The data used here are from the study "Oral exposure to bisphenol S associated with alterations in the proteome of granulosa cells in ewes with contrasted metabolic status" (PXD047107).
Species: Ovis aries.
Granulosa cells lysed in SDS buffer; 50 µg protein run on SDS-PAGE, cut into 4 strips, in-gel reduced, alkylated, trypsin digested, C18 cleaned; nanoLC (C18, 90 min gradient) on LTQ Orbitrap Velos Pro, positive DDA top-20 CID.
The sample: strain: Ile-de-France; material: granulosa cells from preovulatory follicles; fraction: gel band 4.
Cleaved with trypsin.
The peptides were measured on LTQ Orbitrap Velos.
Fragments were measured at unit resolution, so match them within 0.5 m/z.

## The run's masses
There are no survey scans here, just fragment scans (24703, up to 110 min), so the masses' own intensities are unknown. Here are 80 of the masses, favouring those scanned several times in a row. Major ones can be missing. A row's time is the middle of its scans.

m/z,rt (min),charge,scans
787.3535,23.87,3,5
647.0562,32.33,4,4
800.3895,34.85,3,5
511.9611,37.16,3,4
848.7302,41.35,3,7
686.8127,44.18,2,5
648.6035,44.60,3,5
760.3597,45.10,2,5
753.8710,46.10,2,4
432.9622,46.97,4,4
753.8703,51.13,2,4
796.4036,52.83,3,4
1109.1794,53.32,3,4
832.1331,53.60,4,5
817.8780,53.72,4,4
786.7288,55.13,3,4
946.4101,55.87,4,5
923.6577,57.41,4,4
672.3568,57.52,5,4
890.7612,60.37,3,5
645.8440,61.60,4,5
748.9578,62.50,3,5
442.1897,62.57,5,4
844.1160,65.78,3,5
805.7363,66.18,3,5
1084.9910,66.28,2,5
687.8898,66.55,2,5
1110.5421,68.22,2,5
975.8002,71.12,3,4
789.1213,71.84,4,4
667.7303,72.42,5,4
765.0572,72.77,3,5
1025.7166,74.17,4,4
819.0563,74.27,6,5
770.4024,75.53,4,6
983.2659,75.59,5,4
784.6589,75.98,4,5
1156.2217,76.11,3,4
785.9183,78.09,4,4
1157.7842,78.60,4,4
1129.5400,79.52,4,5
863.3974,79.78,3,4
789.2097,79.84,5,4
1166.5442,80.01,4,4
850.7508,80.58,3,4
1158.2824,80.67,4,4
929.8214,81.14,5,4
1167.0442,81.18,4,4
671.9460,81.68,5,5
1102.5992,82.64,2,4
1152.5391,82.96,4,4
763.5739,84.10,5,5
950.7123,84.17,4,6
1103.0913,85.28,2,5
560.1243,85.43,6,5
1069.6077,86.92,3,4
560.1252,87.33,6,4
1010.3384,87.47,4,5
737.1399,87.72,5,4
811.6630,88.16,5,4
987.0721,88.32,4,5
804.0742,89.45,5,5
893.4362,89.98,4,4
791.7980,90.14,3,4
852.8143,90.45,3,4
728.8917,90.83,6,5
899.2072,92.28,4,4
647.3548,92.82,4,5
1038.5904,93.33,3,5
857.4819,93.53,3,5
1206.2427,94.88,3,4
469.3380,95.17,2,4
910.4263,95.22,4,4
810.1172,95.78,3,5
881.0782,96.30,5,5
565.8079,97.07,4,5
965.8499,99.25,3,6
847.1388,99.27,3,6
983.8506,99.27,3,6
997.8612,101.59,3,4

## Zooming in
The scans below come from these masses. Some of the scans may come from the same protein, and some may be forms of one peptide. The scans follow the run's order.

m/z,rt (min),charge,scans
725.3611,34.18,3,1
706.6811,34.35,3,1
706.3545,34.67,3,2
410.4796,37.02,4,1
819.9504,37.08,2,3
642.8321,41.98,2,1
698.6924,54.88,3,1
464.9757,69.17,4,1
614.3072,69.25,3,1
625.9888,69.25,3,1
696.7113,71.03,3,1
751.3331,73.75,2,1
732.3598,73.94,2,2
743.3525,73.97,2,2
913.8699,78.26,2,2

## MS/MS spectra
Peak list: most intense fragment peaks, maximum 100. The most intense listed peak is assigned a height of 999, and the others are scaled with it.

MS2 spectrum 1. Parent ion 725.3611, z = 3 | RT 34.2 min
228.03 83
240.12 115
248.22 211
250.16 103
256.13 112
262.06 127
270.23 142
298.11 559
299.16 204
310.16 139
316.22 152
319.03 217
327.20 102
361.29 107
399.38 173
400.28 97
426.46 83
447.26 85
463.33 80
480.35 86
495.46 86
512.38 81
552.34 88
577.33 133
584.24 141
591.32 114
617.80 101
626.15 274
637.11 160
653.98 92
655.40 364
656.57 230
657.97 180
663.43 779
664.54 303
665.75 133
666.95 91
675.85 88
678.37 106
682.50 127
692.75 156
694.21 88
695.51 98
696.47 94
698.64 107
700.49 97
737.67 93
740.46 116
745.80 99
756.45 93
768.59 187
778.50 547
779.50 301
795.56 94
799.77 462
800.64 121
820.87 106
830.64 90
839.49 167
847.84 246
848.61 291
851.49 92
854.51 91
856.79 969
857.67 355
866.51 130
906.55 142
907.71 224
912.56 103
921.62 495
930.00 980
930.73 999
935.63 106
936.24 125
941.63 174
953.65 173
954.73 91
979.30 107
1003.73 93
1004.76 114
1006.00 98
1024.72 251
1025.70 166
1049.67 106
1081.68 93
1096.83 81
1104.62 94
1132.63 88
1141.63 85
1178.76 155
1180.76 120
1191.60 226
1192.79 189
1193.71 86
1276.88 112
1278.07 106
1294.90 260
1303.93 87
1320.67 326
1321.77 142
Peak assignments:
- 930.00: y15++
- 856.79: y14++ or b14++
- 663.43: y6
- 298.11: b3-H2O
- 778.50: y7
- 799.77: y13++ or b13++
- 664.54: y6 isotope
- 779.50: y7 isotope
- 907.71: b15++
- 248.22: y2
- 316.22: b3
- 906.55: y8
- 577.33: b5
- 740.46: b6
- 361.29: y3
- 756.45: b12++
- 653.98: y11++
- 463.33: b4
Match: DSLFNYQK(+57.02)TNKDSNTLTK (45%); alternatively DSLFNYQKTNK(+57.02)DSNTLTK (25%)

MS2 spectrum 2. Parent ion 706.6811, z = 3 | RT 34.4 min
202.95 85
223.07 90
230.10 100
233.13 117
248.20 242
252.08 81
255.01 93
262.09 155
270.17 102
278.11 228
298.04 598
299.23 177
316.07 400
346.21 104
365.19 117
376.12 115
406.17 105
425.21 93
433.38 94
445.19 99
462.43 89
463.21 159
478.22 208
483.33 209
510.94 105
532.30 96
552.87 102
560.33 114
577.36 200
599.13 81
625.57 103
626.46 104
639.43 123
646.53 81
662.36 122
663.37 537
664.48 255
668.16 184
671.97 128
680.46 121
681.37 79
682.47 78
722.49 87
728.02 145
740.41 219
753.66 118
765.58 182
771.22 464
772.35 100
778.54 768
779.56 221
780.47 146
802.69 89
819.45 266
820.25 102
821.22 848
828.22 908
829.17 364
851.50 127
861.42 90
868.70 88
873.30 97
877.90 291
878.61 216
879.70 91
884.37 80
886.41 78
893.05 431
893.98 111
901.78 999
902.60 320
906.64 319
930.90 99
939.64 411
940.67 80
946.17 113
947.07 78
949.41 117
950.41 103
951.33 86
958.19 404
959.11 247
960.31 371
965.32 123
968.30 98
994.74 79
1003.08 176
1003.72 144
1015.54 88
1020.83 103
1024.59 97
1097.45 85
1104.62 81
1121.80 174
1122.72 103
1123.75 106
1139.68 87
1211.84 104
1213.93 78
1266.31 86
Peak assignments:
- 901.78: y15++
- 778.54: y7
- 663.37: y6
- 316.07: b3
- 906.64: y8
- 664.48: y6 isotope
- 248.20: y2
- 779.56: y7 isotope
- 740.41: b6
- 577.36: b5
- 463.21: b4
- 560.33: b5-NH3
- 462.43: y4
- 1097.45: b9
Match: DSLFNYQKTN(+0.98)KDSNTLTK (60%); alternatively DSLFNYQ(+0.98)KTNKDSNTLTK (25%); alternatively DSLFNYQKTNKDSN(+0.98)TLTK (10%)

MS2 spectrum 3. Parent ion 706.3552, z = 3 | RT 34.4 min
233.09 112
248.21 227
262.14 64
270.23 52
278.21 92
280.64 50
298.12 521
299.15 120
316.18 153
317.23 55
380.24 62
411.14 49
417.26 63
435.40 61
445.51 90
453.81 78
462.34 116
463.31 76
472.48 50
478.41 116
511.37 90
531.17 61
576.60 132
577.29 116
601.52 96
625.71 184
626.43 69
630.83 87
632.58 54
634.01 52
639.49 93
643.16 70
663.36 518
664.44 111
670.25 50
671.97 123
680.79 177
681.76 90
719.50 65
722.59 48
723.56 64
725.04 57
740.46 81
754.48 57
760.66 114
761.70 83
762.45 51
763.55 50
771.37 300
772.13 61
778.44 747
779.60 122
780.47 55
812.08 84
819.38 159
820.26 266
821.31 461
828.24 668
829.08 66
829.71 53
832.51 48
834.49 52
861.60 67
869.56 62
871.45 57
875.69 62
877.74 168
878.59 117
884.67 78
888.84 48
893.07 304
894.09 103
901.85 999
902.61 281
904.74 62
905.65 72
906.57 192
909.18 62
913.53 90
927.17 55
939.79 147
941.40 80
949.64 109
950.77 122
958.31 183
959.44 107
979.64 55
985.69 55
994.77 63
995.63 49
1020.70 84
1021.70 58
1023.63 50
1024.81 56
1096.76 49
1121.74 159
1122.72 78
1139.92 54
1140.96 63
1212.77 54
Peak assignments:
- 901.85: y15++
- 778.44: y7
- 828.24: y14++ or b14++
- 298.12: b3-H2O
- 663.36: y6
- 771.37: b13++ or y13++
- 248.21: y2
- 906.57: y8
- 625.71: y11++
- 958.31: y16++
- 1121.74: y10
- 316.18: b3
- 779.60: y7 isotope
- 577.29: b5
- 462.34: y4
- 664.44: y6 isotope
- 601.52: y15+++
- 1020.70: y9
- 740.46: b6
- 1122.72: y10 isotope
- 1021.70: y9 isotope
Match: DSLFNYQKTNKDSNTLTK (99%)

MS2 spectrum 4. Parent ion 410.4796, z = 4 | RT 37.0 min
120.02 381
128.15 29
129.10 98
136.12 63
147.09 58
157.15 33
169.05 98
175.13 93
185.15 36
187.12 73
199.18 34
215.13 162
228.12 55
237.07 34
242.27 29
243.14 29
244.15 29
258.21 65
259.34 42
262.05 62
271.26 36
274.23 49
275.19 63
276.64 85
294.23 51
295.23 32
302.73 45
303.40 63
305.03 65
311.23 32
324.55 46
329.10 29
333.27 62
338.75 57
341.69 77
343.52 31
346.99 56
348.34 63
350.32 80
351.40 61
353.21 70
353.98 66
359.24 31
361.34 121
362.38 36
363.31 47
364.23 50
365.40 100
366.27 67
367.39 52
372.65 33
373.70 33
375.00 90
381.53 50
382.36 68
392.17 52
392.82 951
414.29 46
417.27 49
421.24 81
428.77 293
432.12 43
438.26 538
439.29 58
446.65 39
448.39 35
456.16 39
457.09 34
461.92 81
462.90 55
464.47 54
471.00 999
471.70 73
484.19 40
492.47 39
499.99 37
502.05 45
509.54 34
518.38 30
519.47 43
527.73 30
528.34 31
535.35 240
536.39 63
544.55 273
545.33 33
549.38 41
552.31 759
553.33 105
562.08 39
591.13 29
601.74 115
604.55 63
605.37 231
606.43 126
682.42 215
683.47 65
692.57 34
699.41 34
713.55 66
Peak assignments:
- 471.00: b8++
- 552.31: y4
- 438.26: y3
- 120.02: imm F
- 428.77: y10+++
- 544.55: b9++
- 535.35: b9-H2O++ or y4-NH3
- 601.74: b10++
- 553.33: y4 isotope
- 129.10: y1-H2O
- 276.64: y4++ or b7+++
- 421.24: y3-NH3
- 461.92: b8-H2O++
- 275.19: y2
- 136.12: imm Y
- 439.29: y3 isotope
- 147.09: y1
- 228.12: b2
- 699.41: y5
Match: INKLRDSLFNYQK (99%)

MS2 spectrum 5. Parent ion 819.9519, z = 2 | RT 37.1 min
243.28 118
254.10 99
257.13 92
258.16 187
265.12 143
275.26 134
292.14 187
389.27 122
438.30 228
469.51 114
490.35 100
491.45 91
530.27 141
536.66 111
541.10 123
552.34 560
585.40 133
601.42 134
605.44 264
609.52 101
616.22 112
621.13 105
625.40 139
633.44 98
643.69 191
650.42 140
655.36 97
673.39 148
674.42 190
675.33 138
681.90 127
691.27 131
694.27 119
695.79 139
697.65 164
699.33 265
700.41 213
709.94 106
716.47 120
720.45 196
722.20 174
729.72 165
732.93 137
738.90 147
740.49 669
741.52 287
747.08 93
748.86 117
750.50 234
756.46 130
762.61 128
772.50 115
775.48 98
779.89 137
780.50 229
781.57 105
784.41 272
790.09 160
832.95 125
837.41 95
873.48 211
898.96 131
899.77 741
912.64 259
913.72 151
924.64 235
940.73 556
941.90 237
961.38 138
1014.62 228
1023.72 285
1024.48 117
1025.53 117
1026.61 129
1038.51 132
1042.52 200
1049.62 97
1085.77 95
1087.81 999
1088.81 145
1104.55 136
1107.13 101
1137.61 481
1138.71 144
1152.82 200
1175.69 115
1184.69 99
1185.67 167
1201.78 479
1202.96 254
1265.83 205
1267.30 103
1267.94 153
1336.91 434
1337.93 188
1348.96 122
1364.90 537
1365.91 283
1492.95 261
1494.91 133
The same neutral mass as scan 4, in a different charge state and at about the same time. The peaks in common include scan 4's y2, y3, y4 and y5.
Peak assignments:
- 1087.81: b9
- 899.77: y7
- 740.49: b6
- 552.34: y4
- 940.73: b8
- 1364.90: b11
- 1201.78: b10
- 741.52: b6 isotope
- 1365.91: b11 isotope
- 699.33: y5
- 1492.95: b12
- 1202.96: b10 isotope
- 941.90: b8 isotope
- 1014.62: y8
- 438.30: y3
- 1088.81: b9 isotope
- 625.40: b5
- 275.26: y2
- 469.51: b4
- 1184.69: b10-NH3
Match: INKLRDSLFNYQK (99%)

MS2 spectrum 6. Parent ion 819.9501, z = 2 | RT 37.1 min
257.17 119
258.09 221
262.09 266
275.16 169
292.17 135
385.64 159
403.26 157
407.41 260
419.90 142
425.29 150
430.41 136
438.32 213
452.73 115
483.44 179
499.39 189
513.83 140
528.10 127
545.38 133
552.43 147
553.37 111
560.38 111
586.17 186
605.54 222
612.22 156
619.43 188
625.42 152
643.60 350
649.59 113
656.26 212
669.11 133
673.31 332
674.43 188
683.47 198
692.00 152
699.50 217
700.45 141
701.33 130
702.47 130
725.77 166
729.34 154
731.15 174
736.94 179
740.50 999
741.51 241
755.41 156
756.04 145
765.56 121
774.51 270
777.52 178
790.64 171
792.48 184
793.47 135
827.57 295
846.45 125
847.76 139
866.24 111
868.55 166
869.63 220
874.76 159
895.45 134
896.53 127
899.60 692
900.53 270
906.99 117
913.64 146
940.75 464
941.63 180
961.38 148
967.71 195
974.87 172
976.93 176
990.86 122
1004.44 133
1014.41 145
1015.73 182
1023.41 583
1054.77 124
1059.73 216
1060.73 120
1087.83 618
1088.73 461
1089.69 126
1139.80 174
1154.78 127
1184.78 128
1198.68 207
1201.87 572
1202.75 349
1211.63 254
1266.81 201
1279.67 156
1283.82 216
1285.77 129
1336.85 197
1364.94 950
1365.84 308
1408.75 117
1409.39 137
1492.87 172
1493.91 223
The same precursor as scan 5 and at about the same time. Recurring here: scan 5's b10, b11, b12, y2, y3, y4, y5 and y7.
Peak assignments:
- 740.50: b6
- 1364.94: b11
- 899.60: y7
- 1087.83: b9
- 1201.87: b10
- 940.75: b8
- 1088.73: b9 isotope
- 1202.75: b10 isotope
- 1365.84: b11 isotope
- 827.57: b7
- 900.53: y7 isotope
- 741.51: b6 isotope
- 699.50: y5
- 1283.82: y10
- 438.32: y3
- 1266.81: y10-NH3
- 586.17: y9++
- 941.63: b8 isotope
- 1492.87: b12
- 275.16: y2
- 625.42: b5
- 552.43: y4
- 1184.78: b10-NH3
Match: INKLRDSLFNYQK (99%)

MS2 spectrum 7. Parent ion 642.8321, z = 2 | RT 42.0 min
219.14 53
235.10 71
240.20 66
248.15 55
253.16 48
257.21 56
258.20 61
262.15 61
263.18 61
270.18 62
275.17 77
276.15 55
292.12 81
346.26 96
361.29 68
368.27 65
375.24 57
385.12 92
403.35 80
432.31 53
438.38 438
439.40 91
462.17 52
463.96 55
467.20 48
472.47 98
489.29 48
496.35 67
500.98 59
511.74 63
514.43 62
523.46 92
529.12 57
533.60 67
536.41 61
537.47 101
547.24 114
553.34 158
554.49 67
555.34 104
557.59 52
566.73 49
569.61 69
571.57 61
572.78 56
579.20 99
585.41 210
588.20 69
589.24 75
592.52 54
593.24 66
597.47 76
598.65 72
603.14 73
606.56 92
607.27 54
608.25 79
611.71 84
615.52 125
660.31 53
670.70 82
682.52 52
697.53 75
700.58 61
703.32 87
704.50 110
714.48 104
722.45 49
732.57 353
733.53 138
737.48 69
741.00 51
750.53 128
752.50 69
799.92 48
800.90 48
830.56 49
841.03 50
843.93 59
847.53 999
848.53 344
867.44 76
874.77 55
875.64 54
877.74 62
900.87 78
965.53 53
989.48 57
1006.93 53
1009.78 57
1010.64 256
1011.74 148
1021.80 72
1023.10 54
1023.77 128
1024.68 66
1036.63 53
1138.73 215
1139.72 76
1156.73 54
Relative to scan 6, the neutral mass is about 354.24 Da lighter. Recurring here: that scan's y3. Shifted by that mass: scan 6's b10 to 847.53 (b7 here), b11 to 1010.64 (b8 here), b12 to 1138.73 (b9 here).
Peak assignments:
- 847.53: b7
- 438.38: y3
- 732.57: b6
- 848.53: b7 isotope
- 1010.64: b8
- 1138.73: b9
- 585.41: b5
- 553.34: y4
- 1011.74: b8 isotope
- 733.53: b6 isotope
- 704.50: a6
- 714.48: b6-H2O
- 472.47: b4
- 439.40: y3 isotope
- 1139.72: b9 isotope
- 554.49: y4 isotope
- 368.27: b3-NH3
- 536.41: y4-NH3
- 830.56: b7-NH3
Match: LRDSLFN(+0.98)YQK (99%)

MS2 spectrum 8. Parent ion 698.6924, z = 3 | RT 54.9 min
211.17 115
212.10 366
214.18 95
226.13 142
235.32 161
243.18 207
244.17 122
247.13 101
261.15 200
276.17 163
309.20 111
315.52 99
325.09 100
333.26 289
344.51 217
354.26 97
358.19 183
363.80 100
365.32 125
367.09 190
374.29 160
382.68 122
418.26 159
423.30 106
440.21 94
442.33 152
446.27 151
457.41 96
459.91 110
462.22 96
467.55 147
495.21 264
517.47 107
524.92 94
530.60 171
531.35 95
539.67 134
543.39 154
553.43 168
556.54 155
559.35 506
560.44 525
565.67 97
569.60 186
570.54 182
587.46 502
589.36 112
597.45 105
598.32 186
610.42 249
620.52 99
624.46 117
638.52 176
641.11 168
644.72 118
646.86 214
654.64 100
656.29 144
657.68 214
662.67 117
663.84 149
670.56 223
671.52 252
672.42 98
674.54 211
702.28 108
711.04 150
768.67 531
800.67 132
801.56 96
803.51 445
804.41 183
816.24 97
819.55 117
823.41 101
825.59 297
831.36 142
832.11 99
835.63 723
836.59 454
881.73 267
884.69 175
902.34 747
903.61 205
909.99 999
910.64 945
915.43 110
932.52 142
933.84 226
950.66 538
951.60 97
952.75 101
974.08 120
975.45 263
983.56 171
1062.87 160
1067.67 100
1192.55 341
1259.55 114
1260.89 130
Peak assignments:
- 909.99: y16++
- 902.34: b8
- 835.63: y7
- 950.66: y8
- 768.67: y13++
- 559.35: b5
- 587.46: y5
- 836.59: y7 isotope
- 803.51: b7
- 1192.55: y10
- 333.26: b3
- 881.73: y15++
- 674.54: b6
- 243.18: y2-H2O
- 261.15: y2
- 804.41: b7 isotope
- 530.60: y4
- 276.17: b2
- 374.29: y3
- 446.27: b4
- 711.04: y12++
- 974.08: y17++
- 1259.55: b11
- 951.60: y8 isotope
Match: M(+15.99)KGLIDEVNQDFTGRINK (99%)

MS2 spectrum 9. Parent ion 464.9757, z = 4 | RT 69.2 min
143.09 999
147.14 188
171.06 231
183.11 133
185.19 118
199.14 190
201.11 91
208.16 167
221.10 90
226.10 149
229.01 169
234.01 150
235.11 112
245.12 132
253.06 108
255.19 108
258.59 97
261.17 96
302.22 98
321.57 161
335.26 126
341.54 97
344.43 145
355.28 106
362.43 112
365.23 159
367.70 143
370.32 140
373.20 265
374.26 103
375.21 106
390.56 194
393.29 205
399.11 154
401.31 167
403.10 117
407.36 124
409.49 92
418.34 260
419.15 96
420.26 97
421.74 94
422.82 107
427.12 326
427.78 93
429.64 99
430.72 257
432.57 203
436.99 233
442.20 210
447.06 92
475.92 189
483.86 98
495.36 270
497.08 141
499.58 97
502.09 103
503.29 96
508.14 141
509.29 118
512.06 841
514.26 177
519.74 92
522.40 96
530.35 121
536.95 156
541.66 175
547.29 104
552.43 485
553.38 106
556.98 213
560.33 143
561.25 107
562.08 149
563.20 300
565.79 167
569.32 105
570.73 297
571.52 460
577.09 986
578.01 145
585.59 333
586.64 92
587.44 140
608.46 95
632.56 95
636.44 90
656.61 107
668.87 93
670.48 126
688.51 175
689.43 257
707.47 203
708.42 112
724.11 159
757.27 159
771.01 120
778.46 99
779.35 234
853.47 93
Relative to scan 8, this peptide measures about 237.18 Da lighter. The peaks in common include scan 8's y2, y4 and y5. Moved by the same mass: scan 8's b6 to 436.99 (b4 here).
Peak assignments:
- 143.09: a2
- 512.06: b9++
- 585.59: b10++
- 563.20: y14+++
- 779.35: b7
- 436.99: b4
- 171.06: b2
- 475.92: y8++
- 147.14: y1
- 688.51: y6
- 587.44: y5
- 530.35: y4
- 261.17: y2
Match: GLIDEVNQDFTGRINK with a calcium ion in place of two protons (+37.947 Da); the site is not settled (90%)

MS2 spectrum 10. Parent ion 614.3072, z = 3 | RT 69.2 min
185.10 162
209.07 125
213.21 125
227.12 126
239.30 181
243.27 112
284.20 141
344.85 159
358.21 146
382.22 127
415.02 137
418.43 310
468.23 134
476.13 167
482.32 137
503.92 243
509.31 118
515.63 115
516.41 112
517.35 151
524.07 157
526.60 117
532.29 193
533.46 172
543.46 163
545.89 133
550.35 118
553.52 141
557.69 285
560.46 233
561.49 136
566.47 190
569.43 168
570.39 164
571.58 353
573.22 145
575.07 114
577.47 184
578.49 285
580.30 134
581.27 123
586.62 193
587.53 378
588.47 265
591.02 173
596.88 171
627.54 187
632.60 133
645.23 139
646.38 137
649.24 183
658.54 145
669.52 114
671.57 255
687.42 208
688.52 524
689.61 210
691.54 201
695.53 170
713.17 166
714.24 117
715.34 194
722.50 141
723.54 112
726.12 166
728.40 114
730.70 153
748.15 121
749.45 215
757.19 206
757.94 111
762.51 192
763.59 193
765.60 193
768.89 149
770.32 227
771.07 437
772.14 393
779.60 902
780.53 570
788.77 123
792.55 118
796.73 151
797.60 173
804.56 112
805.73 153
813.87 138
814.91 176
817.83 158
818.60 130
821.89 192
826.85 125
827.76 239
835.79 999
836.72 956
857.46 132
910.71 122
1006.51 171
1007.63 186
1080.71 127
Compared with scan 9, this peptide measures about 15.97 Da lighter. Recurring here: scan 9's y5, y6 and y8++. Shifted by that mass, divided by the ion's charge: that scan's b7 to 763.59, b9++ to 503.92, b10++ to 577.47.
Peak assignments:
- 835.79: y7
- 779.60: y13++
- 688.52: y6
- 587.53: y5
- 418.43: y7++
- 503.92: b9++
- 689.61: y6 isotope
- 763.59: b7
- 577.47: b10++
- 596.88: y10++
- 1006.51: b9
- 476.13: y8++
- 284.20: b3
- 550.35: b5
Match: GLIDEVNQDFTGRINK and a sodium ion in place of a proton (+21.982 Da), position not fixed by the fragments (90%)

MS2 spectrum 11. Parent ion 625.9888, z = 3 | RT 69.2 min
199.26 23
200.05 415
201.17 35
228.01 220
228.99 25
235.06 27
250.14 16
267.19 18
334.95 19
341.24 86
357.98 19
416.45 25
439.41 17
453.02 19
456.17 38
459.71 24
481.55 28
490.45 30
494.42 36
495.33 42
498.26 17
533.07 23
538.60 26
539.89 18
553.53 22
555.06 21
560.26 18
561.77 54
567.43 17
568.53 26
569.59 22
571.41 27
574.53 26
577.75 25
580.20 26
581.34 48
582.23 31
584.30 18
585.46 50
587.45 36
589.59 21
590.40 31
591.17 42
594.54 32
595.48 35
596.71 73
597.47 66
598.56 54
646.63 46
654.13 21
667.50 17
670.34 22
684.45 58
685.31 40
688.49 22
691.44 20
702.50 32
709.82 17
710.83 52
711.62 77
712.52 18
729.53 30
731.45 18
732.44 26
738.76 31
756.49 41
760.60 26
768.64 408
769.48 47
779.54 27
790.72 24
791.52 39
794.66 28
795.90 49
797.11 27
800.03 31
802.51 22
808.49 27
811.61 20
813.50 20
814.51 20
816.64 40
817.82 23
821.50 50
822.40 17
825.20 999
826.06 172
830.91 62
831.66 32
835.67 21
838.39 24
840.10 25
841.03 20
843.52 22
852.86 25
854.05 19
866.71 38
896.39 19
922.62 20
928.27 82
Compared with scan 10, the neutral mass is about 35.04 Da heavier. Recurring here: scan 10's y5, y6 and y7. Moved by the same mass: scan 10's b5 to 585.46.
Peak assignments:
- 825.20: y14++
- 200.05: a2
- 768.64: y13++
- 228.01: b2
- 341.24: b3
- 684.45: b6
- 585.46: b5
- 587.45: y5
- 688.49: y6
- 835.67: y7
Match: (+57.02)-GLIDEVNQDFTGRINK (65%)

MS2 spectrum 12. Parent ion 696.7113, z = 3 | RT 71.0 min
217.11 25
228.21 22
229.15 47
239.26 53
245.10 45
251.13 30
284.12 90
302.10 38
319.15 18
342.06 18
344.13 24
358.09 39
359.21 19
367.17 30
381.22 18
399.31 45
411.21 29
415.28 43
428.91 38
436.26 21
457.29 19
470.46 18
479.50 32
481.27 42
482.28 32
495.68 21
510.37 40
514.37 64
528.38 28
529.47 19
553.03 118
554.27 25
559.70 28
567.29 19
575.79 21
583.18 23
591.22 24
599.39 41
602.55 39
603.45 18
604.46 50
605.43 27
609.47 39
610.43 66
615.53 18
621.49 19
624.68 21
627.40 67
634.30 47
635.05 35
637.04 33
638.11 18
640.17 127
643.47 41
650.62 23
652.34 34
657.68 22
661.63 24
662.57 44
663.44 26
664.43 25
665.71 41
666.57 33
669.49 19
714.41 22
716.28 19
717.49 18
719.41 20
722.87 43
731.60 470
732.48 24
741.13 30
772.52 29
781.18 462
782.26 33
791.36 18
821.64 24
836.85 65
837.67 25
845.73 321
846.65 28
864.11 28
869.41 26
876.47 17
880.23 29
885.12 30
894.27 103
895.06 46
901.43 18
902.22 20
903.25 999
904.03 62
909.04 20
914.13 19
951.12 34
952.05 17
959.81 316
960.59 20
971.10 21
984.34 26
Peak assignments:
- 903.25: y15++
- 731.60: y12++
- 781.18: y13++
- 845.73: y14++
- 959.81: y16++
- 640.17: y16+++
- 553.03: y9++
- 894.27: y15-H2O++
- 284.12: b3
- 627.40: b6
- 643.47: y5
- 528.38: b5
- 869.41: b8
Match: GLIDEVNQDFTGRINKLR (99%)

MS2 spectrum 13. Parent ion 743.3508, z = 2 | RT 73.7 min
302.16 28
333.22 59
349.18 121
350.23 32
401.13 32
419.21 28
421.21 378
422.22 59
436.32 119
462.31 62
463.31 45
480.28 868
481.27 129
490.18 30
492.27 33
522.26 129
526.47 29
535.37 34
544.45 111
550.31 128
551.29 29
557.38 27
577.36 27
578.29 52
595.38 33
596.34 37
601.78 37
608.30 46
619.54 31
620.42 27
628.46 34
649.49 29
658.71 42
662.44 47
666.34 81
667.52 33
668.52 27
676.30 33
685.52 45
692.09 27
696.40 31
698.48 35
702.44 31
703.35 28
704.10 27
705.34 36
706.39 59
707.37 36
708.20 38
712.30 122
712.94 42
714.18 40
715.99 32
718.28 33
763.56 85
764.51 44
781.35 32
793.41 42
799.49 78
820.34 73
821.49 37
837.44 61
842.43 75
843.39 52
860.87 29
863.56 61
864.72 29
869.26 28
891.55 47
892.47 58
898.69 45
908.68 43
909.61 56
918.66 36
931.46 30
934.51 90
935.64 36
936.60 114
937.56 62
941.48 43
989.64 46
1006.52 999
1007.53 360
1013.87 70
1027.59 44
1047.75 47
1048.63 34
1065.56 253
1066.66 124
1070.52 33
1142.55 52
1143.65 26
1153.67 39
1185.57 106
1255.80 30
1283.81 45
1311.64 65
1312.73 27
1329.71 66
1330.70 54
Compared with scan 10, the neutral mass is about 355.21 Da lighter. Recurring here: that scan's b5, b7 and b9. Moved by the same mass: that scan's y6 to 333.22 (y3 here), y7 to 480.28 (y4 here).
Peak assignments:
- 1006.52: b9
- 480.28: y4
- 421.21: b4
- 1007.53: b9 isotope
- 1065.56: y9
- 522.26: a5
- 481.27: y4 isotope
- 550.31: b5
- 1066.66: y9 isotope
- 936.60: y8
- 1185.57: y10-NH3
- 763.56: b7
- 1311.64: b12
- 462.31: y4-H2O
- 937.56: y8 isotope
- 837.44: y7
- 422.22: b4 isotope
- 333.22: y3
- 578.29: y5-NH3
- 891.55: b8
- 764.51: b7 isotope
- 1153.67: b10
- 705.34: y6-H2O
- 595.38: y5
- 551.29: b5 isotope
- 577.36: y5-H2O
- 1312.73: b12 isotope
Match: GLIDEVNQDFTGR with a sodium ion in place of a proton (+21.982 Da) (unlocalised) (90%)

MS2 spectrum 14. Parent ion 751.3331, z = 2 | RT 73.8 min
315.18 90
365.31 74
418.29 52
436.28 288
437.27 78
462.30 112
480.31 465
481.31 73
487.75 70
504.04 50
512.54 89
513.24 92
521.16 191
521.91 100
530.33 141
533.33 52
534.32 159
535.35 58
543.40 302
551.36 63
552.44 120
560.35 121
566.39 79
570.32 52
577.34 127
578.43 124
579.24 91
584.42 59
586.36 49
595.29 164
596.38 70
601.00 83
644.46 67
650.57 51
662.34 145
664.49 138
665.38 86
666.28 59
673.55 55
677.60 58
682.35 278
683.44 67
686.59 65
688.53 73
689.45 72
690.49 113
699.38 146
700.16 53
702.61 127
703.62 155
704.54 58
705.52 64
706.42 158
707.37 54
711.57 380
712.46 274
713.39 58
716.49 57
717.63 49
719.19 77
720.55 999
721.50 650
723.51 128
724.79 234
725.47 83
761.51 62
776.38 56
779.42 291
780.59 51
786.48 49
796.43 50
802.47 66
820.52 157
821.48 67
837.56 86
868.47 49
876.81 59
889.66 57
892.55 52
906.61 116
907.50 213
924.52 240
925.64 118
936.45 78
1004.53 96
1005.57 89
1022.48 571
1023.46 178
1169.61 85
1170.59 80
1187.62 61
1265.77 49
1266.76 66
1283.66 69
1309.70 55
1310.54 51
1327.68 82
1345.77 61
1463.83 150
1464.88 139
Compared with scan 13, this peptide measures about 15.96 Da heavier. Shared peaks include that scan's y4, y5, y7 and y8. Moved by the same mass: scan 13's b5 to 566.39, b7 to 779.42, b8 to 907.50, b9 to 1022.48, b10 to 1169.61.
Peak assignments:
- 1022.48: b9
- 480.31: y4
- 543.40: y9-H2O++
- 779.42: b7
- 907.50: b8
- 1023.46: b9 isotope
- 595.29: y5
- 706.42: y6-NH3
- 577.34: y5-H2O
- 552.44: y9++
- 462.30: y4-H2O
- 1004.53: b9-H2O
- 315.18: y3-H2O
- 837.56: y7
- 665.38: b6
- 1169.61: b10
- 1327.68: b12
- 566.39: b5
- 936.45: y8
- 481.31: y4 isotope
- 596.38: y5 isotope
- 761.51: b7-H2O
- 1309.70: b12-H2O
- 707.37: y6-NH3 isotope
- 780.59: b7 isotope
Match: GLIDEVNQDFTGR with a calcium ion in place of two protons (+37.947 Da); the site is not settled (90%)

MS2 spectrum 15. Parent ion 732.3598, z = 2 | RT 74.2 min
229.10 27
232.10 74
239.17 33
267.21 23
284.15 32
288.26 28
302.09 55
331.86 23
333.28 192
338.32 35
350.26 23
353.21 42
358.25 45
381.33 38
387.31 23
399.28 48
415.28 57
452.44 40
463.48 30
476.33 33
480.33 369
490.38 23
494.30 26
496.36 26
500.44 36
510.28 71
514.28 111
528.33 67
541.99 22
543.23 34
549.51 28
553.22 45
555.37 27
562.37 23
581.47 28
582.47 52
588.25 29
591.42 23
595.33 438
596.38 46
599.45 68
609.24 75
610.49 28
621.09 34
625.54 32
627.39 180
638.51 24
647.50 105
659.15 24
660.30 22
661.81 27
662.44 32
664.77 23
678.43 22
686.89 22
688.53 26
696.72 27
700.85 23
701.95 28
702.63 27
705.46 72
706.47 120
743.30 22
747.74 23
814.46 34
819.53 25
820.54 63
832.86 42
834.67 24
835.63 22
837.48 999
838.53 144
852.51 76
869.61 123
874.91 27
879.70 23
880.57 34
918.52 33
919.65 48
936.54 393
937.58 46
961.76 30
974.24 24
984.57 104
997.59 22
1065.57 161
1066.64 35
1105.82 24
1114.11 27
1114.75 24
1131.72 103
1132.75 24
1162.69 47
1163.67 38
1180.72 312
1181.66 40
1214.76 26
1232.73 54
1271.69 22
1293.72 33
Compared with scan 13, the neutral mass is about 21.98 Da lighter. Shared peaks include scan 13's y3, y4, y5, y7, y8 and y9. Moved by the same mass: scan 13's b4 to 399.28, b5 to 528.33, b8 to 869.61, b9 to 984.57, b10 to 1131.72.
Peak assignments:
- 837.48: y7
- 595.33: y5
- 936.54: y8
- 480.33: y4
- 1180.72: y10
- 333.28: y3
- 627.39: b6
- 1065.57: y9
- 838.53: y7 isotope
- 869.61: b8
- 706.47: y6-NH3
- 647.50: y11++
- 984.57: b9
- 1131.72: b10
- 852.51: b8-NH3
- 705.46: y6-H2O
- 510.28: b5-H2O
- 599.45: a6
- 528.33: b5
- 1232.73: b11
- 399.28: b4
- 937.58: y8 isotope
- 596.38: y5 isotope
- 1181.66: y10 isotope
- 381.33: b4-H2O
- 500.44: a5
- 1066.64: y9 isotope
- 1293.72: y11
- 918.52: y8-H2O
- 819.53: y7-H2O
- 1132.75: b10 isotope
- 1271.69: b12-H2O
Match: GLIDEVNQDFTGR (99%)

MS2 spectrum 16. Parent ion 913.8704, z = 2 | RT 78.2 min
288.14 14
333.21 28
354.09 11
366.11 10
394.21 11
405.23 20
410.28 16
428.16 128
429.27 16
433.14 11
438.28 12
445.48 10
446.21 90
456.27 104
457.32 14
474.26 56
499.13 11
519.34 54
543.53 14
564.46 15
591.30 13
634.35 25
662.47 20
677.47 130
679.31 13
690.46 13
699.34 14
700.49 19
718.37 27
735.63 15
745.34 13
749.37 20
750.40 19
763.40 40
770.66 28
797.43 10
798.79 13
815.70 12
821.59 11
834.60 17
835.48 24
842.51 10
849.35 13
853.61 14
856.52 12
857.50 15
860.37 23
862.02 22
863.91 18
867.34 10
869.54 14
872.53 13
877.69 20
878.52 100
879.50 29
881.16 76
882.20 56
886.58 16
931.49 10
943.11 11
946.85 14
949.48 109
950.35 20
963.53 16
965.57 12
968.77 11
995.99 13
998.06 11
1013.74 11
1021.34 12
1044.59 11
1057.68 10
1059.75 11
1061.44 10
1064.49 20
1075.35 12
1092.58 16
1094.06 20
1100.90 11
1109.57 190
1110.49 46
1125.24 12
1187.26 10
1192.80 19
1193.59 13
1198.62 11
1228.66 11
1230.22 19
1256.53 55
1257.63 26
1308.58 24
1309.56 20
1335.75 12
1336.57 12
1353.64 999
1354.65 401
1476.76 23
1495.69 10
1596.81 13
Peak assignments:
- 1353.64: y11
- 1354.65: y11 isotope
- 1109.57: y9
- 677.47: y11++
- 949.48: y8 or b8
- 456.27: b4-H2O
- 878.52: y7 or b7
- 446.21: a4
- 474.26: b4
- 1256.53: y10
- 519.34: y4
- 1110.49: y9 isotope
- 763.40: y6
- 770.66: y12++
- 333.21: y3
- 718.37: b6
- 1257.63: y10 isotope
- 634.35: y5
- 1308.58: b11
- 1476.76: b12-H2O
- 1309.56: b11 isotope
- 1064.49: b9
- 457.32: b4-H2O isotope
Match: ETGWPFC(+57.02)ADEDWGEK (99%)

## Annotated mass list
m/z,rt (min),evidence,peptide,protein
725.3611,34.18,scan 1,DSLFNYQK(+57.02)TNKDSNTLTK (only a guess),"FGA, if the peptide is right"
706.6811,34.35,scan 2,DSLFNYQKTN(+0.98)KDSNTLTK (site uncertain),FGA
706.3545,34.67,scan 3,DSLFNYQKTNKDSNTLTK,FGA
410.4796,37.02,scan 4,INKLRDSLFNYQK,FGA
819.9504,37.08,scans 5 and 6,INKLRDSLFNYQK,FGA
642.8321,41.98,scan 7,LRDSLFN(+0.98)YQK,FGA
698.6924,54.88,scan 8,M(+15.99)KGLIDEVNQDFTGRINK,FGA
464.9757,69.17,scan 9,"GLIDEVNQDFTGRINK and a calcium ion in place of two protons (+37.947 Da), position not fixed by the fragments",FGA
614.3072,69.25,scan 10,"GLIDEVNQDFTGRINK and a sodium ion in place of a proton (+21.982 Da), position not fixed by the fragments",FGA
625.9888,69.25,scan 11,(+57.02)-GLIDEVNQDFTGRINK (uncertain),"FGA, if the peptide is right"
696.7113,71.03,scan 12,GLIDEVNQDFTGRINKLR,FGA
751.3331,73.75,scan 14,"GLIDEVNQDFTGR and a calcium ion in place of two protons (+37.947 Da), position not fixed by the fragments",FGA
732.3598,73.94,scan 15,GLIDEVNQDFTGR,FGA
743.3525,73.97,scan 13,"GLIDEVNQDFTGR, carrying a sodium ion in place of a proton (+21.982 Da) at an undetermined site",FGA
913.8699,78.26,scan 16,ETGWPFC(+57.02)ADEDWGEK,FGA

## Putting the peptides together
- Scans 2, 3, 4, 5, 6, 7, 8, 9, 10, 12, 13, 14, 15 and 16: 8 peptides of Fibrinogen alpha chain (FGA, A0AC11E6W8). These scans cover residues 78-92 and 99-136 of its 864 residues. Scans 1 and 11 may belong here too.